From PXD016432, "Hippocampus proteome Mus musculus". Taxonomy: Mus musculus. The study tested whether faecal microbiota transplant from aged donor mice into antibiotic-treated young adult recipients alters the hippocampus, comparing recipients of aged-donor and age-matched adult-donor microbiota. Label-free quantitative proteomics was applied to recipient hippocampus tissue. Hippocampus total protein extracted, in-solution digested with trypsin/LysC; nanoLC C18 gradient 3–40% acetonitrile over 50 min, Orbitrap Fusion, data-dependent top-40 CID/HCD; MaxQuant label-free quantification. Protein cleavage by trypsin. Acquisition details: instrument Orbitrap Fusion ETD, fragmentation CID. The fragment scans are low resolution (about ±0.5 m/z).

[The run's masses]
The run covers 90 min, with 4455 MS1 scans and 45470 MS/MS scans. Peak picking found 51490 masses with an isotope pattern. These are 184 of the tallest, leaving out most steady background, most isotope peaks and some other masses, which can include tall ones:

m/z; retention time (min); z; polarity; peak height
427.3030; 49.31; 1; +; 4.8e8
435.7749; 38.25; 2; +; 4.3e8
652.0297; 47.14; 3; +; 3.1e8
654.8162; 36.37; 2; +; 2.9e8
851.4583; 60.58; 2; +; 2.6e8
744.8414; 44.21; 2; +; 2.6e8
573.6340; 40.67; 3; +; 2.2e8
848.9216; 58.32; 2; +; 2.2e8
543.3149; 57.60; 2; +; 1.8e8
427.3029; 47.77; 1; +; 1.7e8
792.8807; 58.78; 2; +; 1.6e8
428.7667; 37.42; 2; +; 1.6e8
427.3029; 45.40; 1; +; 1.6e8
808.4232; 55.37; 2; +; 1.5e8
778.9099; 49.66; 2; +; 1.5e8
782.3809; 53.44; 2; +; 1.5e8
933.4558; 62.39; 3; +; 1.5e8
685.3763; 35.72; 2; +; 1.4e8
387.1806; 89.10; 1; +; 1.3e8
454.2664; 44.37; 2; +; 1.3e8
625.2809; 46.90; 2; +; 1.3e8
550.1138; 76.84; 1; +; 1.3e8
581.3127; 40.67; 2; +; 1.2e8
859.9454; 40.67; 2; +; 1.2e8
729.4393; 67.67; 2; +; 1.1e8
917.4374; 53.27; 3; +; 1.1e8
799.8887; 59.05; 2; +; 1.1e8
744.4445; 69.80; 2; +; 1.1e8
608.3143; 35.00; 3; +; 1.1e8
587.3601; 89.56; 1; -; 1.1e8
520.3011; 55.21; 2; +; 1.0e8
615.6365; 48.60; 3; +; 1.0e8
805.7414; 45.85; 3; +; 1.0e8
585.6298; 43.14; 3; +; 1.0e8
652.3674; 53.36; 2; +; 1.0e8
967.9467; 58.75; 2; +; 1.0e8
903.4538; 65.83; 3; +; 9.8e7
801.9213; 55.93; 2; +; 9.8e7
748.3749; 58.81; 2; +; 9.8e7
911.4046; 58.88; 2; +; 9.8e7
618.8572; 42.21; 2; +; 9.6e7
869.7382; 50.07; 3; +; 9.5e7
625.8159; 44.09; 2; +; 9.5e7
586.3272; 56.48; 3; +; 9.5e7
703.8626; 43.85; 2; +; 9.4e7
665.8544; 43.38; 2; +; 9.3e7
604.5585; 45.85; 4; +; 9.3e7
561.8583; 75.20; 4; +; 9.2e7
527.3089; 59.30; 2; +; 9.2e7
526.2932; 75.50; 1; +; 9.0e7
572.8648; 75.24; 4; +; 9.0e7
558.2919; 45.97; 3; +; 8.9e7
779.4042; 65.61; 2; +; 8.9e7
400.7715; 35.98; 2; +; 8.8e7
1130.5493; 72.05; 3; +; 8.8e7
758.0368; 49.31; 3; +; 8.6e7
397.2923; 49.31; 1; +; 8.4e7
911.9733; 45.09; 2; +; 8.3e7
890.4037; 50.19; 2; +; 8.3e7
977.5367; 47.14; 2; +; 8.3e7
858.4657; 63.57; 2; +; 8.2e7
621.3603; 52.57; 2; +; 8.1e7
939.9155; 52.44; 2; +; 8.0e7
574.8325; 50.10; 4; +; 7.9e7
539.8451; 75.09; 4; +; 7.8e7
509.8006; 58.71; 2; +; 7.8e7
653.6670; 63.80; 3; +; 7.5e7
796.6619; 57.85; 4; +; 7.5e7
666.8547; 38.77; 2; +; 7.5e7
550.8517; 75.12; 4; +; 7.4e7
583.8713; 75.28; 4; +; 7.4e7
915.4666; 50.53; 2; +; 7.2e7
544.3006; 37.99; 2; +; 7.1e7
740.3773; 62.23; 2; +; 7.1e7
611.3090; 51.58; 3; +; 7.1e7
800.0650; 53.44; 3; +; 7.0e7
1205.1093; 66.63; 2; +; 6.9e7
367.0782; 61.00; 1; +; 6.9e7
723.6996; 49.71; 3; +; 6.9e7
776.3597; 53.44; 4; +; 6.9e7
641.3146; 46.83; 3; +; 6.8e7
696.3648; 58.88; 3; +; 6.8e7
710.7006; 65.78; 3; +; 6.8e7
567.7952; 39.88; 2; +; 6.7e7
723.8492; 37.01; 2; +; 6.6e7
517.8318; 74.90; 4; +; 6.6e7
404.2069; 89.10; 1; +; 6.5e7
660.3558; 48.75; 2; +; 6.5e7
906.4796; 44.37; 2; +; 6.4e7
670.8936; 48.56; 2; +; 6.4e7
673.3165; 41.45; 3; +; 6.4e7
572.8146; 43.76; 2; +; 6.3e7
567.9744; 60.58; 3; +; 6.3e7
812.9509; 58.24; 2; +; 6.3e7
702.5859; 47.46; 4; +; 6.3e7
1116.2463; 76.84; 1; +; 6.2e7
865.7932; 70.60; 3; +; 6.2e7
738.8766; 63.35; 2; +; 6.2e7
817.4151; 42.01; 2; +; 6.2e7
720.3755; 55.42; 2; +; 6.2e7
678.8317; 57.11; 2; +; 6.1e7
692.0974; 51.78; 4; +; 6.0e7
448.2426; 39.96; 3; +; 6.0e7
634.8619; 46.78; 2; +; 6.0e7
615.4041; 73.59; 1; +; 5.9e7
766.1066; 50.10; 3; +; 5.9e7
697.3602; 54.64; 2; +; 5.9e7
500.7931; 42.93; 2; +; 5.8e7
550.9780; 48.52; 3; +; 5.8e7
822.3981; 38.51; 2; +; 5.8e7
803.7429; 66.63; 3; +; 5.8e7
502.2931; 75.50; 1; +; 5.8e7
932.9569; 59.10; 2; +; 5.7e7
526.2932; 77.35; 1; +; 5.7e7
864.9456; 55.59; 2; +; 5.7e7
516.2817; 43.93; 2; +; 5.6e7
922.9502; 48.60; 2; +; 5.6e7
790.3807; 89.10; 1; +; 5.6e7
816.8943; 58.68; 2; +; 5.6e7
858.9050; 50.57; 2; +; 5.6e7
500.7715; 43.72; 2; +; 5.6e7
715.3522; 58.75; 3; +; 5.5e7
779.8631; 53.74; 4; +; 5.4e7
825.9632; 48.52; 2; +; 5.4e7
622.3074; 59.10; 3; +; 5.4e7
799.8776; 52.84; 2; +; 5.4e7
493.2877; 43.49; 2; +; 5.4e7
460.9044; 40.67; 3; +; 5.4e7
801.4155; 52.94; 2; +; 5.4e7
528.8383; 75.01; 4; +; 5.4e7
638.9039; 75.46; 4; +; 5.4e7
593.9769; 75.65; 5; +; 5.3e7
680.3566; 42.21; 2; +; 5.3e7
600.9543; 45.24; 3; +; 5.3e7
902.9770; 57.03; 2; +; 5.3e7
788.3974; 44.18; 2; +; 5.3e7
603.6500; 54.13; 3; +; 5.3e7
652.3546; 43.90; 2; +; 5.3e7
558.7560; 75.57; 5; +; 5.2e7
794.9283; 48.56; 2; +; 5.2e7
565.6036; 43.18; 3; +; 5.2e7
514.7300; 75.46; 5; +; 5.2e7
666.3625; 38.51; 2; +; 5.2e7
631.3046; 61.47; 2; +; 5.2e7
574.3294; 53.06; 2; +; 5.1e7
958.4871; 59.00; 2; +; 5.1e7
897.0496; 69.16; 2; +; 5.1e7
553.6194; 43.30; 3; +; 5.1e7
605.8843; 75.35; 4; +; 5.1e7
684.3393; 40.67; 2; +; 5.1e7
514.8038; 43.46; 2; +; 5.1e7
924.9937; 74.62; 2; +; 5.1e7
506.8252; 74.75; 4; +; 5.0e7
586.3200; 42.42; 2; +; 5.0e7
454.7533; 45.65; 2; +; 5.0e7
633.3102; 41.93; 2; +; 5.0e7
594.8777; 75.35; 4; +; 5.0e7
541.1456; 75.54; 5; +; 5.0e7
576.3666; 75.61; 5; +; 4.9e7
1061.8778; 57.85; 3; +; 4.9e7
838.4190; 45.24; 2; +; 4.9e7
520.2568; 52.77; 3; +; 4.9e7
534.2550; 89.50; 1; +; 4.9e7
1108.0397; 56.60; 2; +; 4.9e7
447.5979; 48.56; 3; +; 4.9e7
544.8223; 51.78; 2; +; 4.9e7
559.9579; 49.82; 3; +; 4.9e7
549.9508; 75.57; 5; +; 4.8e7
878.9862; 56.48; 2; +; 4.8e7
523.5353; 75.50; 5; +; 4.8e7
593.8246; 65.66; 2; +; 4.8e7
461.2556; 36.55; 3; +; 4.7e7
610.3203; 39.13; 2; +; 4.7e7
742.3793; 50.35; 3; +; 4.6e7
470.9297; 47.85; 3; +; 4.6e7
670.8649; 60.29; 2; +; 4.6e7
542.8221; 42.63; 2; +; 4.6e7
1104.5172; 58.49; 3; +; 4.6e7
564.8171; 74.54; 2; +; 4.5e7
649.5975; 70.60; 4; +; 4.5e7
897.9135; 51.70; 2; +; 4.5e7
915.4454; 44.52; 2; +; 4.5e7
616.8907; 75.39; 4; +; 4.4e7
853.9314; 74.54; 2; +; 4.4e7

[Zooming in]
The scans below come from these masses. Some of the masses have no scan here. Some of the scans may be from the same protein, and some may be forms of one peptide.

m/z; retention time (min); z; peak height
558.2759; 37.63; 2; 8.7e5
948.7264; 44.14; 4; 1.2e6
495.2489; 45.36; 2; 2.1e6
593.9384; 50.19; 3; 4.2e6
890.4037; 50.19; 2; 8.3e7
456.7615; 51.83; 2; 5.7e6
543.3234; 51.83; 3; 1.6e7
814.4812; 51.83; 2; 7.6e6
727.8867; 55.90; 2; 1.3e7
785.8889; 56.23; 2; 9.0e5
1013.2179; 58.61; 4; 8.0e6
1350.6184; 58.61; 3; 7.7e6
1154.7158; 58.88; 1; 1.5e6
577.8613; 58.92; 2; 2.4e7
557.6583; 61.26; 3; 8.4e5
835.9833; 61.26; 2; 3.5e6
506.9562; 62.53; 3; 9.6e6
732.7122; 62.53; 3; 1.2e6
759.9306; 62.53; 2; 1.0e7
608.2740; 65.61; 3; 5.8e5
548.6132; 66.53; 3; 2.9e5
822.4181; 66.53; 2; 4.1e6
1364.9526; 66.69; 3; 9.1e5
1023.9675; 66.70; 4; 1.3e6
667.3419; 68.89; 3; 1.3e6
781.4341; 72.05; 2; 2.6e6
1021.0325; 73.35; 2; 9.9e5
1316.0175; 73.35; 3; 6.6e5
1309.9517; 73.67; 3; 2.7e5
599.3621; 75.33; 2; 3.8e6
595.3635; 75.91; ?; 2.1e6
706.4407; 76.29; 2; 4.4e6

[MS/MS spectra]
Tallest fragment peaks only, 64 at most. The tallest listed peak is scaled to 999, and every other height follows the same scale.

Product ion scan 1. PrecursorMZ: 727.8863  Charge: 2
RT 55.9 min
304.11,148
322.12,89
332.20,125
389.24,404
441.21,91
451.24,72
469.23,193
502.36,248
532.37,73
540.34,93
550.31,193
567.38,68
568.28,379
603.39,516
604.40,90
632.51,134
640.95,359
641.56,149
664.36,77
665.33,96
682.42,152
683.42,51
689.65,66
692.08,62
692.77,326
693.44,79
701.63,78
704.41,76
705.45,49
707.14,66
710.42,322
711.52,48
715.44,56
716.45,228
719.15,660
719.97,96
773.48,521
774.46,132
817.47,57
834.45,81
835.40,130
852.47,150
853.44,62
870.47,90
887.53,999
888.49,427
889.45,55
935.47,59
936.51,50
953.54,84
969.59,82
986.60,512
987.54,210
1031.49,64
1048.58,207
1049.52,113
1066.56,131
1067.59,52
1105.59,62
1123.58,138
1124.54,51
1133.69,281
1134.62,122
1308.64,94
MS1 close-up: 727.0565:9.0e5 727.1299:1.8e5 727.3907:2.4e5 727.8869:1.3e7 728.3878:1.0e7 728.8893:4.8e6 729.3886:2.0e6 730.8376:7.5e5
ID: SSFFVNGLTLGGQK 99%
Source protein: Profilin-1 (Pfn1, P62962)
Peak annotations: 304.11: b3-H2O, 322.12: b3, 332.20: y3, 389.24: y4, 441.21: a4, 451.24: b4-H2O, 469.23: b4, 502.36: y5, 540.34: a5, 550.31: b5-H2O, 567.38: y11^2, 568.28: b5, 603.39: y6, 604.40: y6 13C, 640.95: y12^2, 664.36: b6-H2O, 665.33: b6-NH3, 682.42: b6, 683.42: b6 13C, 716.45: y7, 719.15: p-H2O^2, 773.48: y8, 774.46: y8 13C, 834.45: b8-H2O, 835.40: b8-NH3, 852.47: b8, 853.44: b8 13C, 870.47: y9-NH3, 887.53: y9, 888.49: y9 13C, 935.47: b9-H2O, 953.54: b9, 969.59: y10-NH3, 986.60: y10, 987.54: y10 13C, 1048.58: b10-H2O, 1066.56: b10, 1067.59: b10 13C, 1105.59: b11-H2O, 1123.58: b11, 1124.54: b11 13C, 1133.69: y11, 1134.62: y11 13C, 1308.64: b13

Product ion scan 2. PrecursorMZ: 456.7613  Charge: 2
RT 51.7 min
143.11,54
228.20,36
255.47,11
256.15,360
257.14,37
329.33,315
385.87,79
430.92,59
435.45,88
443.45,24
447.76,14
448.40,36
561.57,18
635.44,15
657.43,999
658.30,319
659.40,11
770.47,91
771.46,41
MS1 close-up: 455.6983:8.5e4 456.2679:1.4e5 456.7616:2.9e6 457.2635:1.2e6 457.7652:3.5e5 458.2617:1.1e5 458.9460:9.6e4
ID: (carb)-VIPELNGK 40%
Source protein: Glyceraldehyde-3-phosphate dehydrogenase (Gapdh, P16858), if the peptide is right
Peak annotations: 143.11: b1, 228.20: a2, 256.15: b2, 329.33: y6^2, 385.87: y7^2, 657.43: y6, 658.30: y6 13C, 770.47: y7, 771.46: y7 13C

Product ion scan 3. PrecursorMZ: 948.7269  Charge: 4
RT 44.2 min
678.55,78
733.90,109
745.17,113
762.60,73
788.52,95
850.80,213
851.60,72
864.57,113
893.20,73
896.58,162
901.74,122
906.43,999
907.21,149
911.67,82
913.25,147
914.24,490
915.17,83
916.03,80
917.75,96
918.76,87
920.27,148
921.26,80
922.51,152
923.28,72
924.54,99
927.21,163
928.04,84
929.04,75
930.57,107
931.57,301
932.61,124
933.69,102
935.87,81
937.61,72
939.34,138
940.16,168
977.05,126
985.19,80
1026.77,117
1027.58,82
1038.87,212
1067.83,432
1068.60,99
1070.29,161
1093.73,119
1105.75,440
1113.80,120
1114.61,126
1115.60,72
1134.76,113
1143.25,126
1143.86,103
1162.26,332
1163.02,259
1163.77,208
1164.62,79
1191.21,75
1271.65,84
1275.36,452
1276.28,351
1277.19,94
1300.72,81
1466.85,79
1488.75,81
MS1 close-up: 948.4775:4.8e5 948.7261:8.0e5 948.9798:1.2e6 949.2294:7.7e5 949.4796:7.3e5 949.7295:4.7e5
ID: LGHGLLSGEYSKPALESGDGEQVPEQKEVQDGIAPR as its M+1 isotope 85%
Source protein: Ubiquitin carboxyl-terminal hydrolase 5 (Usp5, P56399)
Peak annotations: 678.55: b7, 733.90: y13^2, 762.60: b15^2, 864.57: b9, 893.20: y25^3, 985.19: b20^2, 1026.77: y19^2, 1067.83: y30^3, 1070.29: y20^2, 1093.73: b31^3, 1113.80: b22^2, 1114.61: b11, 1115.60: b11 13C, 1134.76: y21^2, 1143.25: y32^3, 1162.26: y33^3, 1191.21: y22^2, 1275.36: y24^2, 1466.85: y13

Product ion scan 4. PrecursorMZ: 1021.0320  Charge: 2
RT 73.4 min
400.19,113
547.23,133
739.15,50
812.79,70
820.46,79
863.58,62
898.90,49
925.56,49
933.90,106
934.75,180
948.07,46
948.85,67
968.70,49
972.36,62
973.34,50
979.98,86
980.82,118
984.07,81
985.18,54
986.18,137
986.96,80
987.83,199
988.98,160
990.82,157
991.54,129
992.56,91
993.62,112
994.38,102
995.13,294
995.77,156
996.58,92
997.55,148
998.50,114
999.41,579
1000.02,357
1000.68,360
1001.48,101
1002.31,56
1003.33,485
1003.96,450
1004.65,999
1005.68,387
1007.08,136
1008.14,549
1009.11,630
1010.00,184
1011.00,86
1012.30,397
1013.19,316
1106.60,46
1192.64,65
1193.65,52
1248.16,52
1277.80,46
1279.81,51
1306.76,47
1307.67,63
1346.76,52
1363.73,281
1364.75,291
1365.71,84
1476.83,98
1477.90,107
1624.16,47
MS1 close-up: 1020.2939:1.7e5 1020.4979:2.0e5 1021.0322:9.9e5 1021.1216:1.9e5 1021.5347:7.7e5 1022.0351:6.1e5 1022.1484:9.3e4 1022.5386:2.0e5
ID: (carb)-MAATFIGNSTAIQELFKR 40%
Source protein: Tubulin beta-4A chain (Tubb4a, Q9D6F9), if the peptide is right
Peak annotations: 400.19: b4-H2O, 547.23: b5-H2O, 739.15: y13^2, 812.79: y14^2, 820.46: y6, 1004.65: y8, 1005.68: y8 13C, 1012.30: p-H2O^2, 1192.64: y10, 1306.76: y11, 1346.76: y12-NH3, 1363.73: y12, 1364.75: y12 13C, 1476.83: y13, 1477.90: y13 13C

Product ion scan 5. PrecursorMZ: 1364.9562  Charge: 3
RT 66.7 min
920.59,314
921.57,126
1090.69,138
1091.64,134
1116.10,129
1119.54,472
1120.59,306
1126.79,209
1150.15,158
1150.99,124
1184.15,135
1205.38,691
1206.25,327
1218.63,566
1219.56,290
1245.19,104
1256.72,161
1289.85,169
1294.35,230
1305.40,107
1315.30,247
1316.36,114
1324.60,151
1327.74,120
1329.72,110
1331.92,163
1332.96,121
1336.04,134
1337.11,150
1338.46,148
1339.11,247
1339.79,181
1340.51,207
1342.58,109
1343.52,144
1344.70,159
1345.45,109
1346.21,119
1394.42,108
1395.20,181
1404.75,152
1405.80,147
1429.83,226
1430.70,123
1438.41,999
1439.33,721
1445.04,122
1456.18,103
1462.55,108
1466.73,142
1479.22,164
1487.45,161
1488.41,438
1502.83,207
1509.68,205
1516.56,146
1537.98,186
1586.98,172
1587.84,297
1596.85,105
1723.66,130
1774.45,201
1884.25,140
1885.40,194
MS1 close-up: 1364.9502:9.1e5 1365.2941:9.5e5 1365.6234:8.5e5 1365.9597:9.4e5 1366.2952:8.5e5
ID: (carb)-GILGYTEDQVVSC(cam)DFNSNSHSSTFDAGAGIALNDNFVK 35%
Source protein: Glyceraldehyde-3-phosphate dehydrogenase (Gapdh, P16858), if the peptide is right
Peak annotations: 920.59: y8, 921.57: y8 13C, 1090.69: y10, 1119.54: b10, 1120.59: b10 13C, 1126.79: y22^2, 1218.63: y12 or b11, 1289.85: y13, 1331.92: y37^3, 1404.75: y14, 1405.80: y14 13C, 1438.41: y27^2 or b26^2, 1466.73: b27^2, 1723.66: y32^2, 1884.25: y35^2

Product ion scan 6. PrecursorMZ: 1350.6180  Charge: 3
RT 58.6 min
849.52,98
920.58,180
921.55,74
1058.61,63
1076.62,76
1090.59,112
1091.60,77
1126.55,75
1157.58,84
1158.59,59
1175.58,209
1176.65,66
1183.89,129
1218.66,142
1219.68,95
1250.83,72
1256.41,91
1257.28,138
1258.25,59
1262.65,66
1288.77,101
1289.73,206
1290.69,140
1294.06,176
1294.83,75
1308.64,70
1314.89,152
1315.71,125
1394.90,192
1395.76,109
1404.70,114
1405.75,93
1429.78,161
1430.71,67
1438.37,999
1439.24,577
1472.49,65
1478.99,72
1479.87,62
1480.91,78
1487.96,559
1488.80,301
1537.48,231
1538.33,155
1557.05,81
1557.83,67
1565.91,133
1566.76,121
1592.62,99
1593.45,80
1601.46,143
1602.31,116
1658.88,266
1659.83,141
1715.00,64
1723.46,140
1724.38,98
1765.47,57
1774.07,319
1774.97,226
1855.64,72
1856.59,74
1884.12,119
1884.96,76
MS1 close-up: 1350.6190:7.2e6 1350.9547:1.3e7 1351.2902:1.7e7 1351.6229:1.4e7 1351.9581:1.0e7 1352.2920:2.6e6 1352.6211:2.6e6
ID: GILGYTEDQVVSC(cam)DFNSNSHSSTFDAGAGIALNDNFVK 99%
Source protein: Glyceraldehyde-3-phosphate dehydrogenase (Gapdh, P16858)
Peak annotations: 849.52: y7, 920.58: y8, 921.55: y8 13C, 1058.61: b10-H2O, 1076.62: b10, 1090.59: y10, 1091.60: y10 13C, 1126.55: y22^2, 1157.58: b11-H2O, 1175.58: b11, 1176.65: b11 13C, 1183.89: y23^2, 1218.66: y12, 1219.68: y12 13C, 1257.28: y24^2, 1262.65: b12, 1289.73: y13, 1290.69: y13 13C, 1294.06: y36^3, 1314.89: y25^2 or b24-H2O^2, 1394.90: y26^2, 1404.70: y14, 1405.75: y14 13C, 1438.37: y27^2, 1480.91: b28^2, 1487.96: y28^2, 1537.48: y29^2, 1565.91: b30^2, 1601.46: y30^2 or b31^2, 1658.88: y31^2, 1723.46: y32^2, 1774.07: y33^2, 1884.12: y35^2

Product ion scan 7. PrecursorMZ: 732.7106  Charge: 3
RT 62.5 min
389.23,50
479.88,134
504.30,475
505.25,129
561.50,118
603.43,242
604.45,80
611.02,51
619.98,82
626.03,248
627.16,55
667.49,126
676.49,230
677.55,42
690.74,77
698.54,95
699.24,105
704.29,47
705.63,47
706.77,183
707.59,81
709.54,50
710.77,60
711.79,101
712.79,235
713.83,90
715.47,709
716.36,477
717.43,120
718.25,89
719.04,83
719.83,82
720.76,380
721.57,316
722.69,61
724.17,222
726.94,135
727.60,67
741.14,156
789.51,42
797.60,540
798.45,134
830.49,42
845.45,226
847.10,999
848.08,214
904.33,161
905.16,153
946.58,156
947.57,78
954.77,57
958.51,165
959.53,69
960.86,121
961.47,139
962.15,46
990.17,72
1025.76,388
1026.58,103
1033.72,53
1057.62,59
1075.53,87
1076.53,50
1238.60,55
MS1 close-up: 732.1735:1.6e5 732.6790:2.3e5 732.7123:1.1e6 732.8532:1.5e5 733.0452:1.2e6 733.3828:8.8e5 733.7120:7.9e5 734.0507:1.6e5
ID: (carb)-HHITIAEIYETELVDIEK 55%
Source protein: Beta-soluble NSF attachment protein (Napb, P28663), if the peptide is right
Peak annotations: 389.23: y3, 479.88: b8^2, 504.30: y4, 505.25: y4 13C, 561.50: b9^2, 603.43: y5, 604.45: y5 13C, 619.98: y10^2, 626.03: b10^2, 667.49: b11-H2O^2 or y11-H2O^2, 676.49: y11^2 or b11^2, 726.94: p-H2O^3, 741.14: y12^2 or b12^2, 797.60: b13^2, 845.45: y7 or b7, 847.10: b14^2, 904.33: b15^2, 946.58: y8, 947.57: y8 13C, 958.51: b8, 959.53: b8 13C, 961.47: b16^2, 1025.76: b17^2, 1057.62: y9-H2O, 1075.53: y9, 1076.53: y9 13C, 1238.60: y10

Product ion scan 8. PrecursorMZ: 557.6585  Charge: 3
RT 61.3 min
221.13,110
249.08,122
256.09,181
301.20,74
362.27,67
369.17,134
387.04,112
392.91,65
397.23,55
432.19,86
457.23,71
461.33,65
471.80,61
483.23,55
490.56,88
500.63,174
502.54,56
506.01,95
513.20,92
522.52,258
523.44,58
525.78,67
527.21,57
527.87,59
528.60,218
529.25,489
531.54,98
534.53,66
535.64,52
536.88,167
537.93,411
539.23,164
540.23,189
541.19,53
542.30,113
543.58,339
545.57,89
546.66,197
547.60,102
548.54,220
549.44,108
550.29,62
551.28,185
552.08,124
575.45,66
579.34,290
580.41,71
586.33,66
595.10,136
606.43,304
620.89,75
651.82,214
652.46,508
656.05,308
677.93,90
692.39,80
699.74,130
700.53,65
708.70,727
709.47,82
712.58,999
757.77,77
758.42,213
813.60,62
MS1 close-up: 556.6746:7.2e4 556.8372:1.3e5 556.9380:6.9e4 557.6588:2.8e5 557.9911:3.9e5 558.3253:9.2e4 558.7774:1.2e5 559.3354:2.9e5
ID: (carb)-LVINGKPITIFQER 85%
Source protein: Glyceraldehyde-3-phosphate dehydrogenase (Gapdh, P16858)
Peak annotations: 256.09: b2, 369.17: b3, 432.19: y3, 483.23: b4, 490.56: b9^2, 537.93: b10-H2O^2, 540.23: b5, 541.19: b5 13C, 546.66: b10^2, 579.34: y4, 580.41: y4 13C, 595.10: y10^2, 651.82: y11^2, 692.39: y5, 708.70: y12^2, 758.42: y13^2

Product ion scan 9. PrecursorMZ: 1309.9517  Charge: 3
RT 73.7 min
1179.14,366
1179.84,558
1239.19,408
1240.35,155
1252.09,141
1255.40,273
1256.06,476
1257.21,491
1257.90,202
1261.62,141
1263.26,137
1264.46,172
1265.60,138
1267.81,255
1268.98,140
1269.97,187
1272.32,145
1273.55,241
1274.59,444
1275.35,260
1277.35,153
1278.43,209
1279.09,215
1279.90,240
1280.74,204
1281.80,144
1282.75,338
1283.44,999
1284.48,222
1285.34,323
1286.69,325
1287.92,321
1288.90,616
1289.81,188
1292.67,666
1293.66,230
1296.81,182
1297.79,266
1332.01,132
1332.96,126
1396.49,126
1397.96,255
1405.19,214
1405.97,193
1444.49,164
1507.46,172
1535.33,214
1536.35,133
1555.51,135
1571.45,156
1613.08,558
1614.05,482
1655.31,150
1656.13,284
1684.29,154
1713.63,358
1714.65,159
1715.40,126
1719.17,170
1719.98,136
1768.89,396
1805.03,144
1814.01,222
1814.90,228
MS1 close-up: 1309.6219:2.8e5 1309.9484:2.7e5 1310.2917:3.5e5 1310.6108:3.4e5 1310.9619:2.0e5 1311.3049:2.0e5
ID: no confident match

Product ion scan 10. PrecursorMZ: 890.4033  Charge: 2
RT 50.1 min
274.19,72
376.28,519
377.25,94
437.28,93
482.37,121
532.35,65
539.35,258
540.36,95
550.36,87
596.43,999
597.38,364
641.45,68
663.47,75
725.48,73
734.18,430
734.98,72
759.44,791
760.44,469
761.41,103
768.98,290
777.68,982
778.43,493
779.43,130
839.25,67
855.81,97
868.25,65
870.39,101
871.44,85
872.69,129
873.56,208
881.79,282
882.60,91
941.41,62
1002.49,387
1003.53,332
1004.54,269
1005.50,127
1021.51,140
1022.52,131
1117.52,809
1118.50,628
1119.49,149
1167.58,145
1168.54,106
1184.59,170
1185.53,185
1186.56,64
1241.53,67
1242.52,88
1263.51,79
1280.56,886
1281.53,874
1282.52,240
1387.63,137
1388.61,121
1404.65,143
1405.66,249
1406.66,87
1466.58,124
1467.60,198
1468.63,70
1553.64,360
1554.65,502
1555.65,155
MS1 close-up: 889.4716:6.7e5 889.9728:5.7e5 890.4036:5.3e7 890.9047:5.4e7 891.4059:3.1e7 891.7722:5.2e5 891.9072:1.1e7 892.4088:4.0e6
ID: LISWYDNEYGYSNR 99%
Source protein: Glyceraldehyde-3-phosphate dehydrogenase (Gapdh, P16858)
Peak annotations: 376.28: y3, 377.25: y3 13C, 482.37: b4-H2O, 539.35: y4, 540.36: y4 13C, 550.36: y9-H2O^2, 596.43: y5, 597.38: y5 13C, 663.47: b5, 734.18: y11^2, 759.44: y6, 760.44: y6 13C, 777.68: y12^2, 870.39: y7-H2O, 881.79: p-H2O^2, 1002.49: y8, 1021.51: b8, 1117.52: y9, 1118.50: y9 13C, 1167.58: b9-NH3, 1168.54: b9-NH3 13C, 1184.59: b9, 1241.53: b10, 1263.51: y10-NH3, 1280.56: y10, 1281.53: y10 13C, 1387.63: b11-NH3, 1388.61: b11-NH3 13C, 1404.65: b11, 1466.58: y11, 1553.64: y12

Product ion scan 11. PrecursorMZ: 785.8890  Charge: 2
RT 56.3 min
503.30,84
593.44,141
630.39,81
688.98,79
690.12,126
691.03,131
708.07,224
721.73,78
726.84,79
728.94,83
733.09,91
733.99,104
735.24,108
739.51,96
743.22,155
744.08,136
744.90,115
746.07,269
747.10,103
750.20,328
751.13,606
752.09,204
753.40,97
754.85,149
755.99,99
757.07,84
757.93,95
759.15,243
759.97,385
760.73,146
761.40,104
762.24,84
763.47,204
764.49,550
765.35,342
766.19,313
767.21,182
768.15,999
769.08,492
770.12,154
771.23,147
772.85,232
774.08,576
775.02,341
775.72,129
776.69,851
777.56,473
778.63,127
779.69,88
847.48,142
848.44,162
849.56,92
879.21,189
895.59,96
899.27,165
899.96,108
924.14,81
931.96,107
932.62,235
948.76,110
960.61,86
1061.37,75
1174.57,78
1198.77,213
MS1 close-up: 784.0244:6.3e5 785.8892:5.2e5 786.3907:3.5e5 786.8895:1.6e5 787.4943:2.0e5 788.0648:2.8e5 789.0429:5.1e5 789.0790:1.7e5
ID: unknown

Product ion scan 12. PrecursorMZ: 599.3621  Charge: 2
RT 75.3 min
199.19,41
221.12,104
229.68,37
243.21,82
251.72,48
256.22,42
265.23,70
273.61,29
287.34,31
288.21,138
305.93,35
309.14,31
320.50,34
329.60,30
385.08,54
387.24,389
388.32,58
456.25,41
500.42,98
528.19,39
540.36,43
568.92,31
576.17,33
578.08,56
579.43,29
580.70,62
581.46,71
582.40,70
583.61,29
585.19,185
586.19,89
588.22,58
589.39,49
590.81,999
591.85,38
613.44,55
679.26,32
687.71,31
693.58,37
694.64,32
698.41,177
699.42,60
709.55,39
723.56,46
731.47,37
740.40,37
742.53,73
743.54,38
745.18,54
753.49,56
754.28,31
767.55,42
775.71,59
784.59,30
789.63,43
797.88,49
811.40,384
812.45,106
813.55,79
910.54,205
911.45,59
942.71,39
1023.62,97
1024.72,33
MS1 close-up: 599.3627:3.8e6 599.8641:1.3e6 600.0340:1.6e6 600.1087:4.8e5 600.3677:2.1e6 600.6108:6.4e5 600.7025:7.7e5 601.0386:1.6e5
ID: (carb)-VLEAELLVLR 90%
Source protein: Neurofilament light polypeptide (Nefl, P08551)
Peak annotations: 256.22: b2, 288.21: y2, 387.24: y3, 388.32: y3 13C, 456.25: b4, 500.42: y4, 585.19: b5, 586.19: b5 13C, 613.44: y5, 698.41: b6, 699.42: b6 13C, 742.53: y6, 743.54: y6 13C, 811.40: b7, 812.45: b7 13C, 910.54: b8, 911.45: b8 13C, 1023.62: b9, 1024.72: b9 13C

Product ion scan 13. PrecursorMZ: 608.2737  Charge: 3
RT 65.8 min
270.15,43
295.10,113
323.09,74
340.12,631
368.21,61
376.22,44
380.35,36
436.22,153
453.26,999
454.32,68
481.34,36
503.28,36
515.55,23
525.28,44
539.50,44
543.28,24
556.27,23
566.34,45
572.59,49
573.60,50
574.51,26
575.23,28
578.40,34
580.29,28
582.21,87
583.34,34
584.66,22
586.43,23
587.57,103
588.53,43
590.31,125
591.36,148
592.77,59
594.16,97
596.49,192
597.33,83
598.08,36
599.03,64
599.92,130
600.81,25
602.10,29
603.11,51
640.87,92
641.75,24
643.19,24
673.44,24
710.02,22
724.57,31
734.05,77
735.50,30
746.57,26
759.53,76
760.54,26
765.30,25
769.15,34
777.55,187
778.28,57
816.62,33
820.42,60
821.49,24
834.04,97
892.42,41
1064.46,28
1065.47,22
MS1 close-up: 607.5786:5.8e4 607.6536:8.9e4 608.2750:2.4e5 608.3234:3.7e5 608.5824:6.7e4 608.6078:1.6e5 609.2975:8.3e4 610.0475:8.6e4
Compared with scan 10, this peptide measures about 43.01 Da heavier. The peaks in common include that scan's y3, y5, y11^2 and y12^2. Moved by the same mass: that scan's b8 to 1064.46.
ID: (carb)-LISWYDNEYGYSNR 85%
Source protein: Glyceraldehyde-3-phosphate dehydrogenase (Gapdh, P16858)
Peak annotations: 376.22: y3, 525.28: b4-H2O, 543.28: b4, 596.49: y5, 597.33: y5 13C, 640.87: y10^2, 734.05: y11^2, 777.55: y12^2, 834.04: y13^2, 1064.46: b8, 1065.47: b8 13C

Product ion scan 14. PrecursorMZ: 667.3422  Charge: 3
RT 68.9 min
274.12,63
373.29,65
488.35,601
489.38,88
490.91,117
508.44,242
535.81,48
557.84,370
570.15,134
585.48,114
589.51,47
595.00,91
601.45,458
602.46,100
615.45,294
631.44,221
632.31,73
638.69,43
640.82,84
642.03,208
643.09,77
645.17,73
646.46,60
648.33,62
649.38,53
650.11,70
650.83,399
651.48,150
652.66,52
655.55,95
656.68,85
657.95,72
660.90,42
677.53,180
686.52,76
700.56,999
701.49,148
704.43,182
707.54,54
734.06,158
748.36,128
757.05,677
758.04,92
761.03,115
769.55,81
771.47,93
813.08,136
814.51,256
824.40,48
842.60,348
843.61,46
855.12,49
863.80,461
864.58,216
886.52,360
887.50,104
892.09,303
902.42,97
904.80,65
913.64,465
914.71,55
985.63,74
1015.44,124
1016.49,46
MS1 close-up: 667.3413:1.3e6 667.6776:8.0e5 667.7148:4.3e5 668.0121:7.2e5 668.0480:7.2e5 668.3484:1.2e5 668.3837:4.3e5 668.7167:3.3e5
ID: (cam)-GHYTEGAELVDAVLDVVR 45%; else GH(cam)YTEGAELVDAVLDVVR 15%; else GHYTEGAE(cam)LVDAVLDVVR 5%
Localization is not certain.
Source protein: Tubulin beta-4A chain (Tubb4a, Q9D6F9), if the peptide is right
Peak annotations (best match): 274.12: y2, 373.29: y3, 488.35: y4, 489.38: y4 13C, 508.44: b9^2, 557.84: b10^2, 601.45: y5, 602.46: y5 13C, 615.45: b11^2, 642.03: b12-H2O^2, 645.17: b5, 650.11: y12^2, 650.83: b12^2, 700.56: y6 or b13^2, 734.06: y14-H2O^2, 757.05: b14^2, 771.47: y7, 814.51: b15^2, 855.12: b16-H2O^2, 863.80: b16^2, 886.52: y8, 887.50: y8 13C, 902.42: b8, 913.64: b17^2, 985.63: y9, 1015.44: b9, 1016.49: b9 13C

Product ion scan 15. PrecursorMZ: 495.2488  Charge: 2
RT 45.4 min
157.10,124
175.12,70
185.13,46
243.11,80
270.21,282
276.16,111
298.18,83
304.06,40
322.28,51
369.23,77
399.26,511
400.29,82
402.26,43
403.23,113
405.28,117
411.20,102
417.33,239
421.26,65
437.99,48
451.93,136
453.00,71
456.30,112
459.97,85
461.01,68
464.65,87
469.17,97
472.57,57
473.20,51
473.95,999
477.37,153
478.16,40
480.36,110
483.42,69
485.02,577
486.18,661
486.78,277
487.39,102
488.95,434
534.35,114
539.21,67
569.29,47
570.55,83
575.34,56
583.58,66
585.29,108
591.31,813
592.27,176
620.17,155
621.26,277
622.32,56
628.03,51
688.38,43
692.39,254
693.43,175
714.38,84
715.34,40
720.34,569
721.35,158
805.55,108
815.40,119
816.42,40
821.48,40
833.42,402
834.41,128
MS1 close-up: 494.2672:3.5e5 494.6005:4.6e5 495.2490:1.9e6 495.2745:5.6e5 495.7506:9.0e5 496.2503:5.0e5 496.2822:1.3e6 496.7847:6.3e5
ID: (carb)-LLEGEETR 90%
Source protein: Alpha-internexin (Ina, P46660) (or a close relative)
Peak annotations: 157.10: b1, 175.12: y1, 270.21: b2, 276.16: y2, 399.26: b3, 400.29: b3 13C, 405.28: y3, 417.33: y7^2, 456.30: b4, 486.18: p-H2O^2, 534.35: y4, 585.29: b5, 591.31: y5, 592.27: y5 13C, 714.38: b6, 715.34: b6 13C, 720.34: y6, 721.35: y6 13C, 815.40: b7, 833.42: y7, 834.41: y7 13C

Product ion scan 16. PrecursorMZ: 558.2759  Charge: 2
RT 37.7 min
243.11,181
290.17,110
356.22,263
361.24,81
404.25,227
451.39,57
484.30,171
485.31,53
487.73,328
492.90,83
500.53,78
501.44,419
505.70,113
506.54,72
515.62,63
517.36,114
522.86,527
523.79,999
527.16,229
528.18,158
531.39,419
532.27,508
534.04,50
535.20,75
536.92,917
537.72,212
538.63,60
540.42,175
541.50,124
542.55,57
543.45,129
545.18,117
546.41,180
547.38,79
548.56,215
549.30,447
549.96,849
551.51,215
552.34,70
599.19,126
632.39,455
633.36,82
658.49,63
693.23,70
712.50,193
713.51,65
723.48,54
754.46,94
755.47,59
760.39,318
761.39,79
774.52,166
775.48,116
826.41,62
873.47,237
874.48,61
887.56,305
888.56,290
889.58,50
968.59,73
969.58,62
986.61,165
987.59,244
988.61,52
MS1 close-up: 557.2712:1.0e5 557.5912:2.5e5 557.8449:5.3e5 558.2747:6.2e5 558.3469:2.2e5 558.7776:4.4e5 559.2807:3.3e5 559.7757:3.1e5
ID: (carb)-AQLQDLNDR 90%
Source protein: Neurofilament light polypeptide (Nefl, P08551)
Peak annotations: 243.11: b2, 290.17: y2, 356.22: b3, 404.25: y3, 484.30: b4, 485.31: b4 13C, 501.44: y8^2, 517.36: y4, 549.30: p-H2O^2, 599.19: b5, 632.39: y5, 633.36: y5 13C, 712.50: b6, 713.51: b6 13C, 760.39: y6, 761.39: y6 13C, 826.41: b7, 873.47: y7, 874.48: y7 13C

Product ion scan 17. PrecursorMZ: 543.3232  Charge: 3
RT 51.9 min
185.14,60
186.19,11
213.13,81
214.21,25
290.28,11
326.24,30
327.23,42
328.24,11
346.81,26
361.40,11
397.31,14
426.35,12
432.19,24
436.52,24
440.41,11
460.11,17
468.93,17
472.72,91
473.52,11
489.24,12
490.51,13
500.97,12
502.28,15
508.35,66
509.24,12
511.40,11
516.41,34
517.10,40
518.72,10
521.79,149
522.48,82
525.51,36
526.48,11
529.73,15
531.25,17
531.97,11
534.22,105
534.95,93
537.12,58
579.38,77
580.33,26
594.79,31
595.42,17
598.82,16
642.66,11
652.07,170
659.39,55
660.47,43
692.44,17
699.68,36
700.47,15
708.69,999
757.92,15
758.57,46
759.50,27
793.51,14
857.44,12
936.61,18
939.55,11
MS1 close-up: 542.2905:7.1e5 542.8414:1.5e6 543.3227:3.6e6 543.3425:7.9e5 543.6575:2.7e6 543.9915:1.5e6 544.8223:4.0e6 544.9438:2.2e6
Compared with scan 8, this peptide measures about 43.01 Da lighter. Recurring here: that scan's y3, y4, y10^2, y11^2 and y12^2. Moved by the same mass, divided by the ion's charge: scan 8's b2 to 213.13, b3 to 326.24, b10^2 to 525.51.
ID: LVINGKPITIFQER 99%
Source protein: Glyceraldehyde-3-phosphate dehydrogenase (Gapdh, P16858)
Peak annotations: 185.14: a2, 213.13: b2, 326.24: b3, 346.81: y5^2, 432.19: y3, 472.72: y12^3, 516.41: b10-H2O^2, 525.51: b10^2, 579.38: y4, 580.33: y4 13C, 594.79: y10^2, 652.07: y11^2, 708.69: y12^2

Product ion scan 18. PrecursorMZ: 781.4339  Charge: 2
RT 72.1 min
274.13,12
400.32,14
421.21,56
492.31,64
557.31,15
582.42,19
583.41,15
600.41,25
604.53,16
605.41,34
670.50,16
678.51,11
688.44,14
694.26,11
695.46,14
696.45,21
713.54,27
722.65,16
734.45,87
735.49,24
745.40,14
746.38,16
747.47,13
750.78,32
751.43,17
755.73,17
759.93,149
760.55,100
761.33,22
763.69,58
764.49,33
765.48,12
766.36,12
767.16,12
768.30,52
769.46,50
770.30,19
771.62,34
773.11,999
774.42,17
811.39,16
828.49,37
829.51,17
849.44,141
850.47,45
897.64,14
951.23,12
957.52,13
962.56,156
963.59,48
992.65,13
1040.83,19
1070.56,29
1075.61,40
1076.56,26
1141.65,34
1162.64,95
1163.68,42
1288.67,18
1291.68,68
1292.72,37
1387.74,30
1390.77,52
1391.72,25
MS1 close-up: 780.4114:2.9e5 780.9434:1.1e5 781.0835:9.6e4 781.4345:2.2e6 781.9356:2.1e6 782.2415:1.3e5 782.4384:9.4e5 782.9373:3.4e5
ID: (carb)-KVESLLDELAFVR 90%
Source protein: Alpha-internexin (Ina, P46660)
Peak annotations: 421.21: y3, 492.31: y4, 600.41: b5, 605.41: y5, 696.45: b6-NH3, 713.54: b6, 734.45: y6, 735.49: y6 13C, 828.49: b7, 829.51: b7 13C, 849.44: y7, 850.47: y7 13C, 957.52: b8, 962.56: y8, 963.59: y8 13C, 1070.56: b9, 1075.61: y9, 1076.56: y9 13C, 1141.65: b10, 1162.64: y10, 1163.68: y10 13C, 1288.67: b11, 1291.68: y11, 1292.72: y11 13C, 1387.74: b12, 1390.77: y12, 1391.72: y12 13C

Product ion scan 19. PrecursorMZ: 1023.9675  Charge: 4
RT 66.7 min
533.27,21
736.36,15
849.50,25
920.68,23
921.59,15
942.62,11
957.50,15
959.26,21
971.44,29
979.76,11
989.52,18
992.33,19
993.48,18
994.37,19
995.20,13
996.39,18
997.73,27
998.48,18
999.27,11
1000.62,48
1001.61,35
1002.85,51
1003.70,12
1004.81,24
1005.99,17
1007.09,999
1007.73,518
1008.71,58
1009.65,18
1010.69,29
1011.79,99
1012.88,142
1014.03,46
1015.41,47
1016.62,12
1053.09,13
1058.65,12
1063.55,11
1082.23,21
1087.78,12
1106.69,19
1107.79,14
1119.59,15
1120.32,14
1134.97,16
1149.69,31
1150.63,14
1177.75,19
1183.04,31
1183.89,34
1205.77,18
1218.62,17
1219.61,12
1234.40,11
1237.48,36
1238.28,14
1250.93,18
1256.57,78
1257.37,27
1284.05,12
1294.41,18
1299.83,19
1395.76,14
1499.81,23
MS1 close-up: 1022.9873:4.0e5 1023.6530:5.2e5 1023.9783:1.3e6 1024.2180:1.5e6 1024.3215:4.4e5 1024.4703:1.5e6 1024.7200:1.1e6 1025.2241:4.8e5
ID: (carb)-GILGYTEDQVVSC(cam)DFNSNSHSSTFDAGAGIALNDNFVK 25%
Source protein: Glyceraldehyde-3-phosphate dehydrogenase (Gapdh, P16858), if the peptide is right
Peak annotations: 849.50: y7, 920.68: y8, 921.59: y8 13C, 959.26: y27^3, 1012.88: b18-H2O^2, 1015.41: y9-H2O, 1183.04: y33^3, 1183.89: y23^2, 1237.48: y34^3

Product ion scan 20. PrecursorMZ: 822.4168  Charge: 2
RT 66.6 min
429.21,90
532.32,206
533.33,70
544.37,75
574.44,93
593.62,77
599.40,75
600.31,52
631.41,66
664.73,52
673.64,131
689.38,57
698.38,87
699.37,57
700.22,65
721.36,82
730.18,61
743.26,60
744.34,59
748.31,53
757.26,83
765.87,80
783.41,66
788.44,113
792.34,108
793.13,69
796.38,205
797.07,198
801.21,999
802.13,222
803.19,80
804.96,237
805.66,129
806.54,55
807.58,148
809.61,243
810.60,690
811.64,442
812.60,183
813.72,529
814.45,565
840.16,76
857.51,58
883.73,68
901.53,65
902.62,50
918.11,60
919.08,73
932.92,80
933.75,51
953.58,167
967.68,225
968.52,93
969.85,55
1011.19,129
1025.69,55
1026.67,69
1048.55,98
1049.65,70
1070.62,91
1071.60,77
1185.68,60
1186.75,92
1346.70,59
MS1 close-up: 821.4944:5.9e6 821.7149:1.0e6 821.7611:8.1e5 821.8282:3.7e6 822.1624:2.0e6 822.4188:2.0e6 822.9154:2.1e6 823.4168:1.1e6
ID: (carb)-AALC(cam)HFIVDELNAK 85%
Source protein: Beta-soluble NSF attachment protein (Napb, P28663)
Peak annotations: 574.44: y5, 593.62: y10^2, 673.64: y11^2, 689.38: y6, 743.26: b6, 788.44: y7, 813.72: p-H2O^2, 901.53: y8, 1048.55: y9, 1049.65: y9 13C, 1070.62: b9, 1071.60: b9 13C, 1185.68: y10

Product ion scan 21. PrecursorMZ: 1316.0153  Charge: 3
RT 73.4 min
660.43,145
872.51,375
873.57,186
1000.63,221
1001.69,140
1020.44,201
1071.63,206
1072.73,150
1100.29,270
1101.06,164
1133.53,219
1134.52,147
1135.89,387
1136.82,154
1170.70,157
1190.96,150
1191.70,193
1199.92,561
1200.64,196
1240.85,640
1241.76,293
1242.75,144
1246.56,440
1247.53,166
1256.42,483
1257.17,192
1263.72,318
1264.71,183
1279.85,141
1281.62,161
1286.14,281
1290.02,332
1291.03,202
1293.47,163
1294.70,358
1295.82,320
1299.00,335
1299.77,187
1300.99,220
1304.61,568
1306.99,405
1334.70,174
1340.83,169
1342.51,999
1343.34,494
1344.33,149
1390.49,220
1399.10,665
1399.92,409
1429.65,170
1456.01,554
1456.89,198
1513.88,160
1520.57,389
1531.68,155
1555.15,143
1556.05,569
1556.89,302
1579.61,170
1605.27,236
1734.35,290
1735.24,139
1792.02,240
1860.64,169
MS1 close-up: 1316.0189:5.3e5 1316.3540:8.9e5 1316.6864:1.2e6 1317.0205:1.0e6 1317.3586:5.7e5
ID: QVHDEEVAELLATLQASSQAAAEVDVAVAKPDLTSALR 90%
Source protein: Alpha-internexin (Ina, P46660)
Peak annotations: 660.43: y6, 872.51: y8, 873.57: y8 13C, 1000.63: y9, 1001.69: y9 13C, 1020.44: b9-NH3, 1071.63: y10, 1072.73: y10 13C, 1100.29: y22^2, 1133.53: b10-NH3, 1134.52: b10-NH3 13C, 1135.89: y23^2, 1170.70: y11, 1199.92: y24^2, 1246.56: b24^2 or b11-NH3, 1256.42: y25^2, 1263.72: b11, 1264.71: b11 13C, 1294.70: b25-H2O^2, 1306.99: y26^2, 1334.70: b12, 1340.83: y13, 1342.51: y27^2, 1399.10: y28^2, 1456.01: y14, 1456.89: y14 13C, 1555.15: y15 or y31^2, 1605.27: y32^2, 1734.35: y34^2

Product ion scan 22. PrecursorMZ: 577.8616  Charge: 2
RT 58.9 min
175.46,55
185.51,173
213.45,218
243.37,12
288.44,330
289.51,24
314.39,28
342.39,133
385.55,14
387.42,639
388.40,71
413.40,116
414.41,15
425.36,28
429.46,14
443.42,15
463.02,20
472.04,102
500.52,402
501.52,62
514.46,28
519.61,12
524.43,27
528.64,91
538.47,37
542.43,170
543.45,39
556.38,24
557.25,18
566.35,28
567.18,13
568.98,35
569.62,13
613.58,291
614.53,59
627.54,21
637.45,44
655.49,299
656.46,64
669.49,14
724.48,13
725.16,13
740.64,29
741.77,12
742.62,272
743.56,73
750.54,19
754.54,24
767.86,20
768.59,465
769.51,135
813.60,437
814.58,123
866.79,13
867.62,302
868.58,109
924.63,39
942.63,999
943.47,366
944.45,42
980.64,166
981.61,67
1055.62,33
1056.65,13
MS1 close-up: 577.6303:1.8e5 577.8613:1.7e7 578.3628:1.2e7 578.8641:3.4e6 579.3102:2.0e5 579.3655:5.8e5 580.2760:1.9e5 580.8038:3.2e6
Against scan 12, this peptide measures about 43.00 Da lighter. Recurring here: scan 12's y2, y3, y4, y5 and y6. Shifted by that mass: that scan's b2 to 213.45, b4 to 413.40, b5 to 542.43, b6 to 655.49, b7 to 768.59.
ID: VLEAELLVLR 99%
Source protein: Neurofilament light polypeptide (Nefl, P08551)
Peak annotations: 213.45: b2, 288.44: y2, 314.39: a3, 342.39: b3, 387.42: y3, 388.40: y3 13C, 413.40: b4, 414.41: b4 13C, 472.04: y8^2, 500.52: y4, 501.52: y4 13C, 514.46: a5, 524.43: b5-H2O, 528.64: y9^2, 542.43: b5, 543.45: b5 13C, 568.98: p-H2O^2, 613.58: y5, 614.53: y5 13C, 627.54: a6, 637.45: b6-H2O, 655.49: b6, 656.46: b6 13C, 740.64: a7, 742.62: y6, 743.56: y6 13C, 750.54: b7-H2O, 768.59: b7, 769.51: b7 13C, 813.60: y7, 814.58: y7 13C, 867.62: b8, 868.58: b8 13C, 924.63: y8-H2O, 942.63: y8, 943.47: y8 13C, 980.64: b9, 981.61: b9 13C

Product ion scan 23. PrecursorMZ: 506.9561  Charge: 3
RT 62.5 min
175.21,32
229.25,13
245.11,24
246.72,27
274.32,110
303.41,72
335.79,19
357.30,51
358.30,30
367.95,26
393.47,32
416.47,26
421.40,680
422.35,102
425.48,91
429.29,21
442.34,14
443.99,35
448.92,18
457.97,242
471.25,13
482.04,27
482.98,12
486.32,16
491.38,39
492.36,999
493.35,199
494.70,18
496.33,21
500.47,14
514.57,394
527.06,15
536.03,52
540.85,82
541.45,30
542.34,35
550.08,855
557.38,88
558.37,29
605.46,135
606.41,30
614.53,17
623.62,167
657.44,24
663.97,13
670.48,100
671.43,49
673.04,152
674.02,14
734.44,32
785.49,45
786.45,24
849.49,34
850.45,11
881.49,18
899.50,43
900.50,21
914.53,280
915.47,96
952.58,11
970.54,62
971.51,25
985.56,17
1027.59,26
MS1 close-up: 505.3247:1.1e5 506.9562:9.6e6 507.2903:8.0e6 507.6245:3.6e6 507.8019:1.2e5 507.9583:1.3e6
Against scan 18, the neutral mass is about 43.01 Da lighter. Recurring here: that scan's y3, y4, y5, y6 and y7. Shifted by that mass: that scan's b5 to 557.38, b6 to 670.48, b7 to 785.49, b8 to 914.53, b9 to 1027.59.
ID: KVESLLDELAFVR 99%
Source protein: Alpha-internexin (Ina, P46660)
Peak annotations: 175.21: y1, 246.72: y4^2, 274.32: y2, 303.41: y5^2, 357.30: b3, 367.95: y6^2, 393.47: b7^2, 421.40: y3, 422.35: y3 13C, 425.48: y7^2, 457.97: b8^2, 482.04: y8^2, 492.36: y4, 493.35: y4 13C, 514.57: b9^2, 540.85: b10-H2O^2, 550.08: b10^2, 557.38: b5, 558.37: b5 13C, 605.46: y5, 606.41: y5 13C, 623.62: b11^2, 670.48: b6, 671.43: b6 13C, 673.04: b12^2, 734.44: y6, 785.49: b7, 786.45: b7 13C, 849.49: y7, 850.45: y7 13C, 914.53: b8, 915.47: b8 13C, 1027.59: b9

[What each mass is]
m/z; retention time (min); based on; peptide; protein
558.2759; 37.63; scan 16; (carb)-AQLQDLNDR; Nefl
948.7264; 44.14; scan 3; LGHGLLSGEYSKPALESGDGEQVPEQKEVQDGIAPR as its M+1 isotope; Usp5
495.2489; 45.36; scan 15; (carb)-LLEGEETR; Ina (or a close relative)
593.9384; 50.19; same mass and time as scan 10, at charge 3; LISWYDNEYGYSNR; Gapdh
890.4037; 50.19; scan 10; LISWYDNEYGYSNR; Gapdh
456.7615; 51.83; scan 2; (carb)-VIPELNGK (only a guess); Gapdh, if the peptide is right
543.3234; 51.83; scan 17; LVINGKPITIFQER; Gapdh
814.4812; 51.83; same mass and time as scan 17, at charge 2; LVINGKPITIFQER; Gapdh
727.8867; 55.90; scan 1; SSFFVNGLTLGGQK; Pfn1
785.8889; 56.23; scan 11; unlabelled; -
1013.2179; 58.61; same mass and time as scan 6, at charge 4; GILGYTEDQVVSC(cam)DFNSNSHSSTFDAGAGIALNDNFVK; Gapdh
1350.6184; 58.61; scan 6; GILGYTEDQVVSC(cam)DFNSNSHSSTFDAGAGIALNDNFVK; Gapdh
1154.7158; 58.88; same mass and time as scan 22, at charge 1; VLEAELLVLR; Nefl
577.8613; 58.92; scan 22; VLEAELLVLR; Nefl
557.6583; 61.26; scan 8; (carb)-LVINGKPITIFQER; Gapdh
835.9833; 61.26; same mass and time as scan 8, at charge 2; (carb)-LVINGKPITIFQER; Gapdh
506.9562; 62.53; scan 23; KVESLLDELAFVR; Ina
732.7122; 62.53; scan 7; (carb)-HHITIAEIYETELVDIEK (uncertain); Napb, if the peptide is right
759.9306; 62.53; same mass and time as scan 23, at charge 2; KVESLLDELAFVR; Ina
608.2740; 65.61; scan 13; (carb)-LISWYDNEYGYSNR; Gapdh
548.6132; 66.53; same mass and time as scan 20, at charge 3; (carb)-AALC(cam)HFIVDELNAK; Napb
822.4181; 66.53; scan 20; (carb)-AALC(cam)HFIVDELNAK; Napb
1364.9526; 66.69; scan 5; (carb)-GILGYTEDQVVSC(cam)DFNSNSHSSTFDAGAGIALNDNFVK (only a guess); Gapdh, if the peptide is right
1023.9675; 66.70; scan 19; (carb)-GILGYTEDQVVSC(cam)DFNSNSHSSTFDAGAGIALNDNFVK (only a guess); Gapdh, if the peptide is right
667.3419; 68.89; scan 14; (cam)-GHYTEGAELVDAVLDVVR (only a guess); Tubb4a, if the peptide is right
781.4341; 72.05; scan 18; (carb)-KVESLLDELAFVR; Ina
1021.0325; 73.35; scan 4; (carb)-MAATFIGNSTAIQELFKR (only a guess); Tubb4a, if the peptide is right
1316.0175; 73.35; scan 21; QVHDEEVAELLATLQASSQAAAEVDVAVAKPDLTSALR; Ina
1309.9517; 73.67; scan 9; unlabelled; -
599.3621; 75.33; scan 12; (carb)-VLEAELLVLR; Nefl
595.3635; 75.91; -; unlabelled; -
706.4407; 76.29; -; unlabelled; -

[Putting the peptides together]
- Scans 6, 8, 10, 13 and 17: 3 peptides of Glyceraldehyde-3-phosphate dehydrogenase (Gapdh, P16858). These scans cover residues 65-78 and 270-321 of its 333 residues. Scans 2, 5 and 19 may belong here too.
- Scans 12, 16 and 22: 2 peptides of Neurofilament light polypeptide (Nefl, P08551). These scans cover residues 92-100 and 117-126 of its 543 residues.
- Scans 15, 18, 21 and 23: 3 peptides of Alpha-internexin (Ina, P46660). These scans cover residues 216-266 and 399-406 of its 501 residues. 1 of the peptides could also come from a close relative.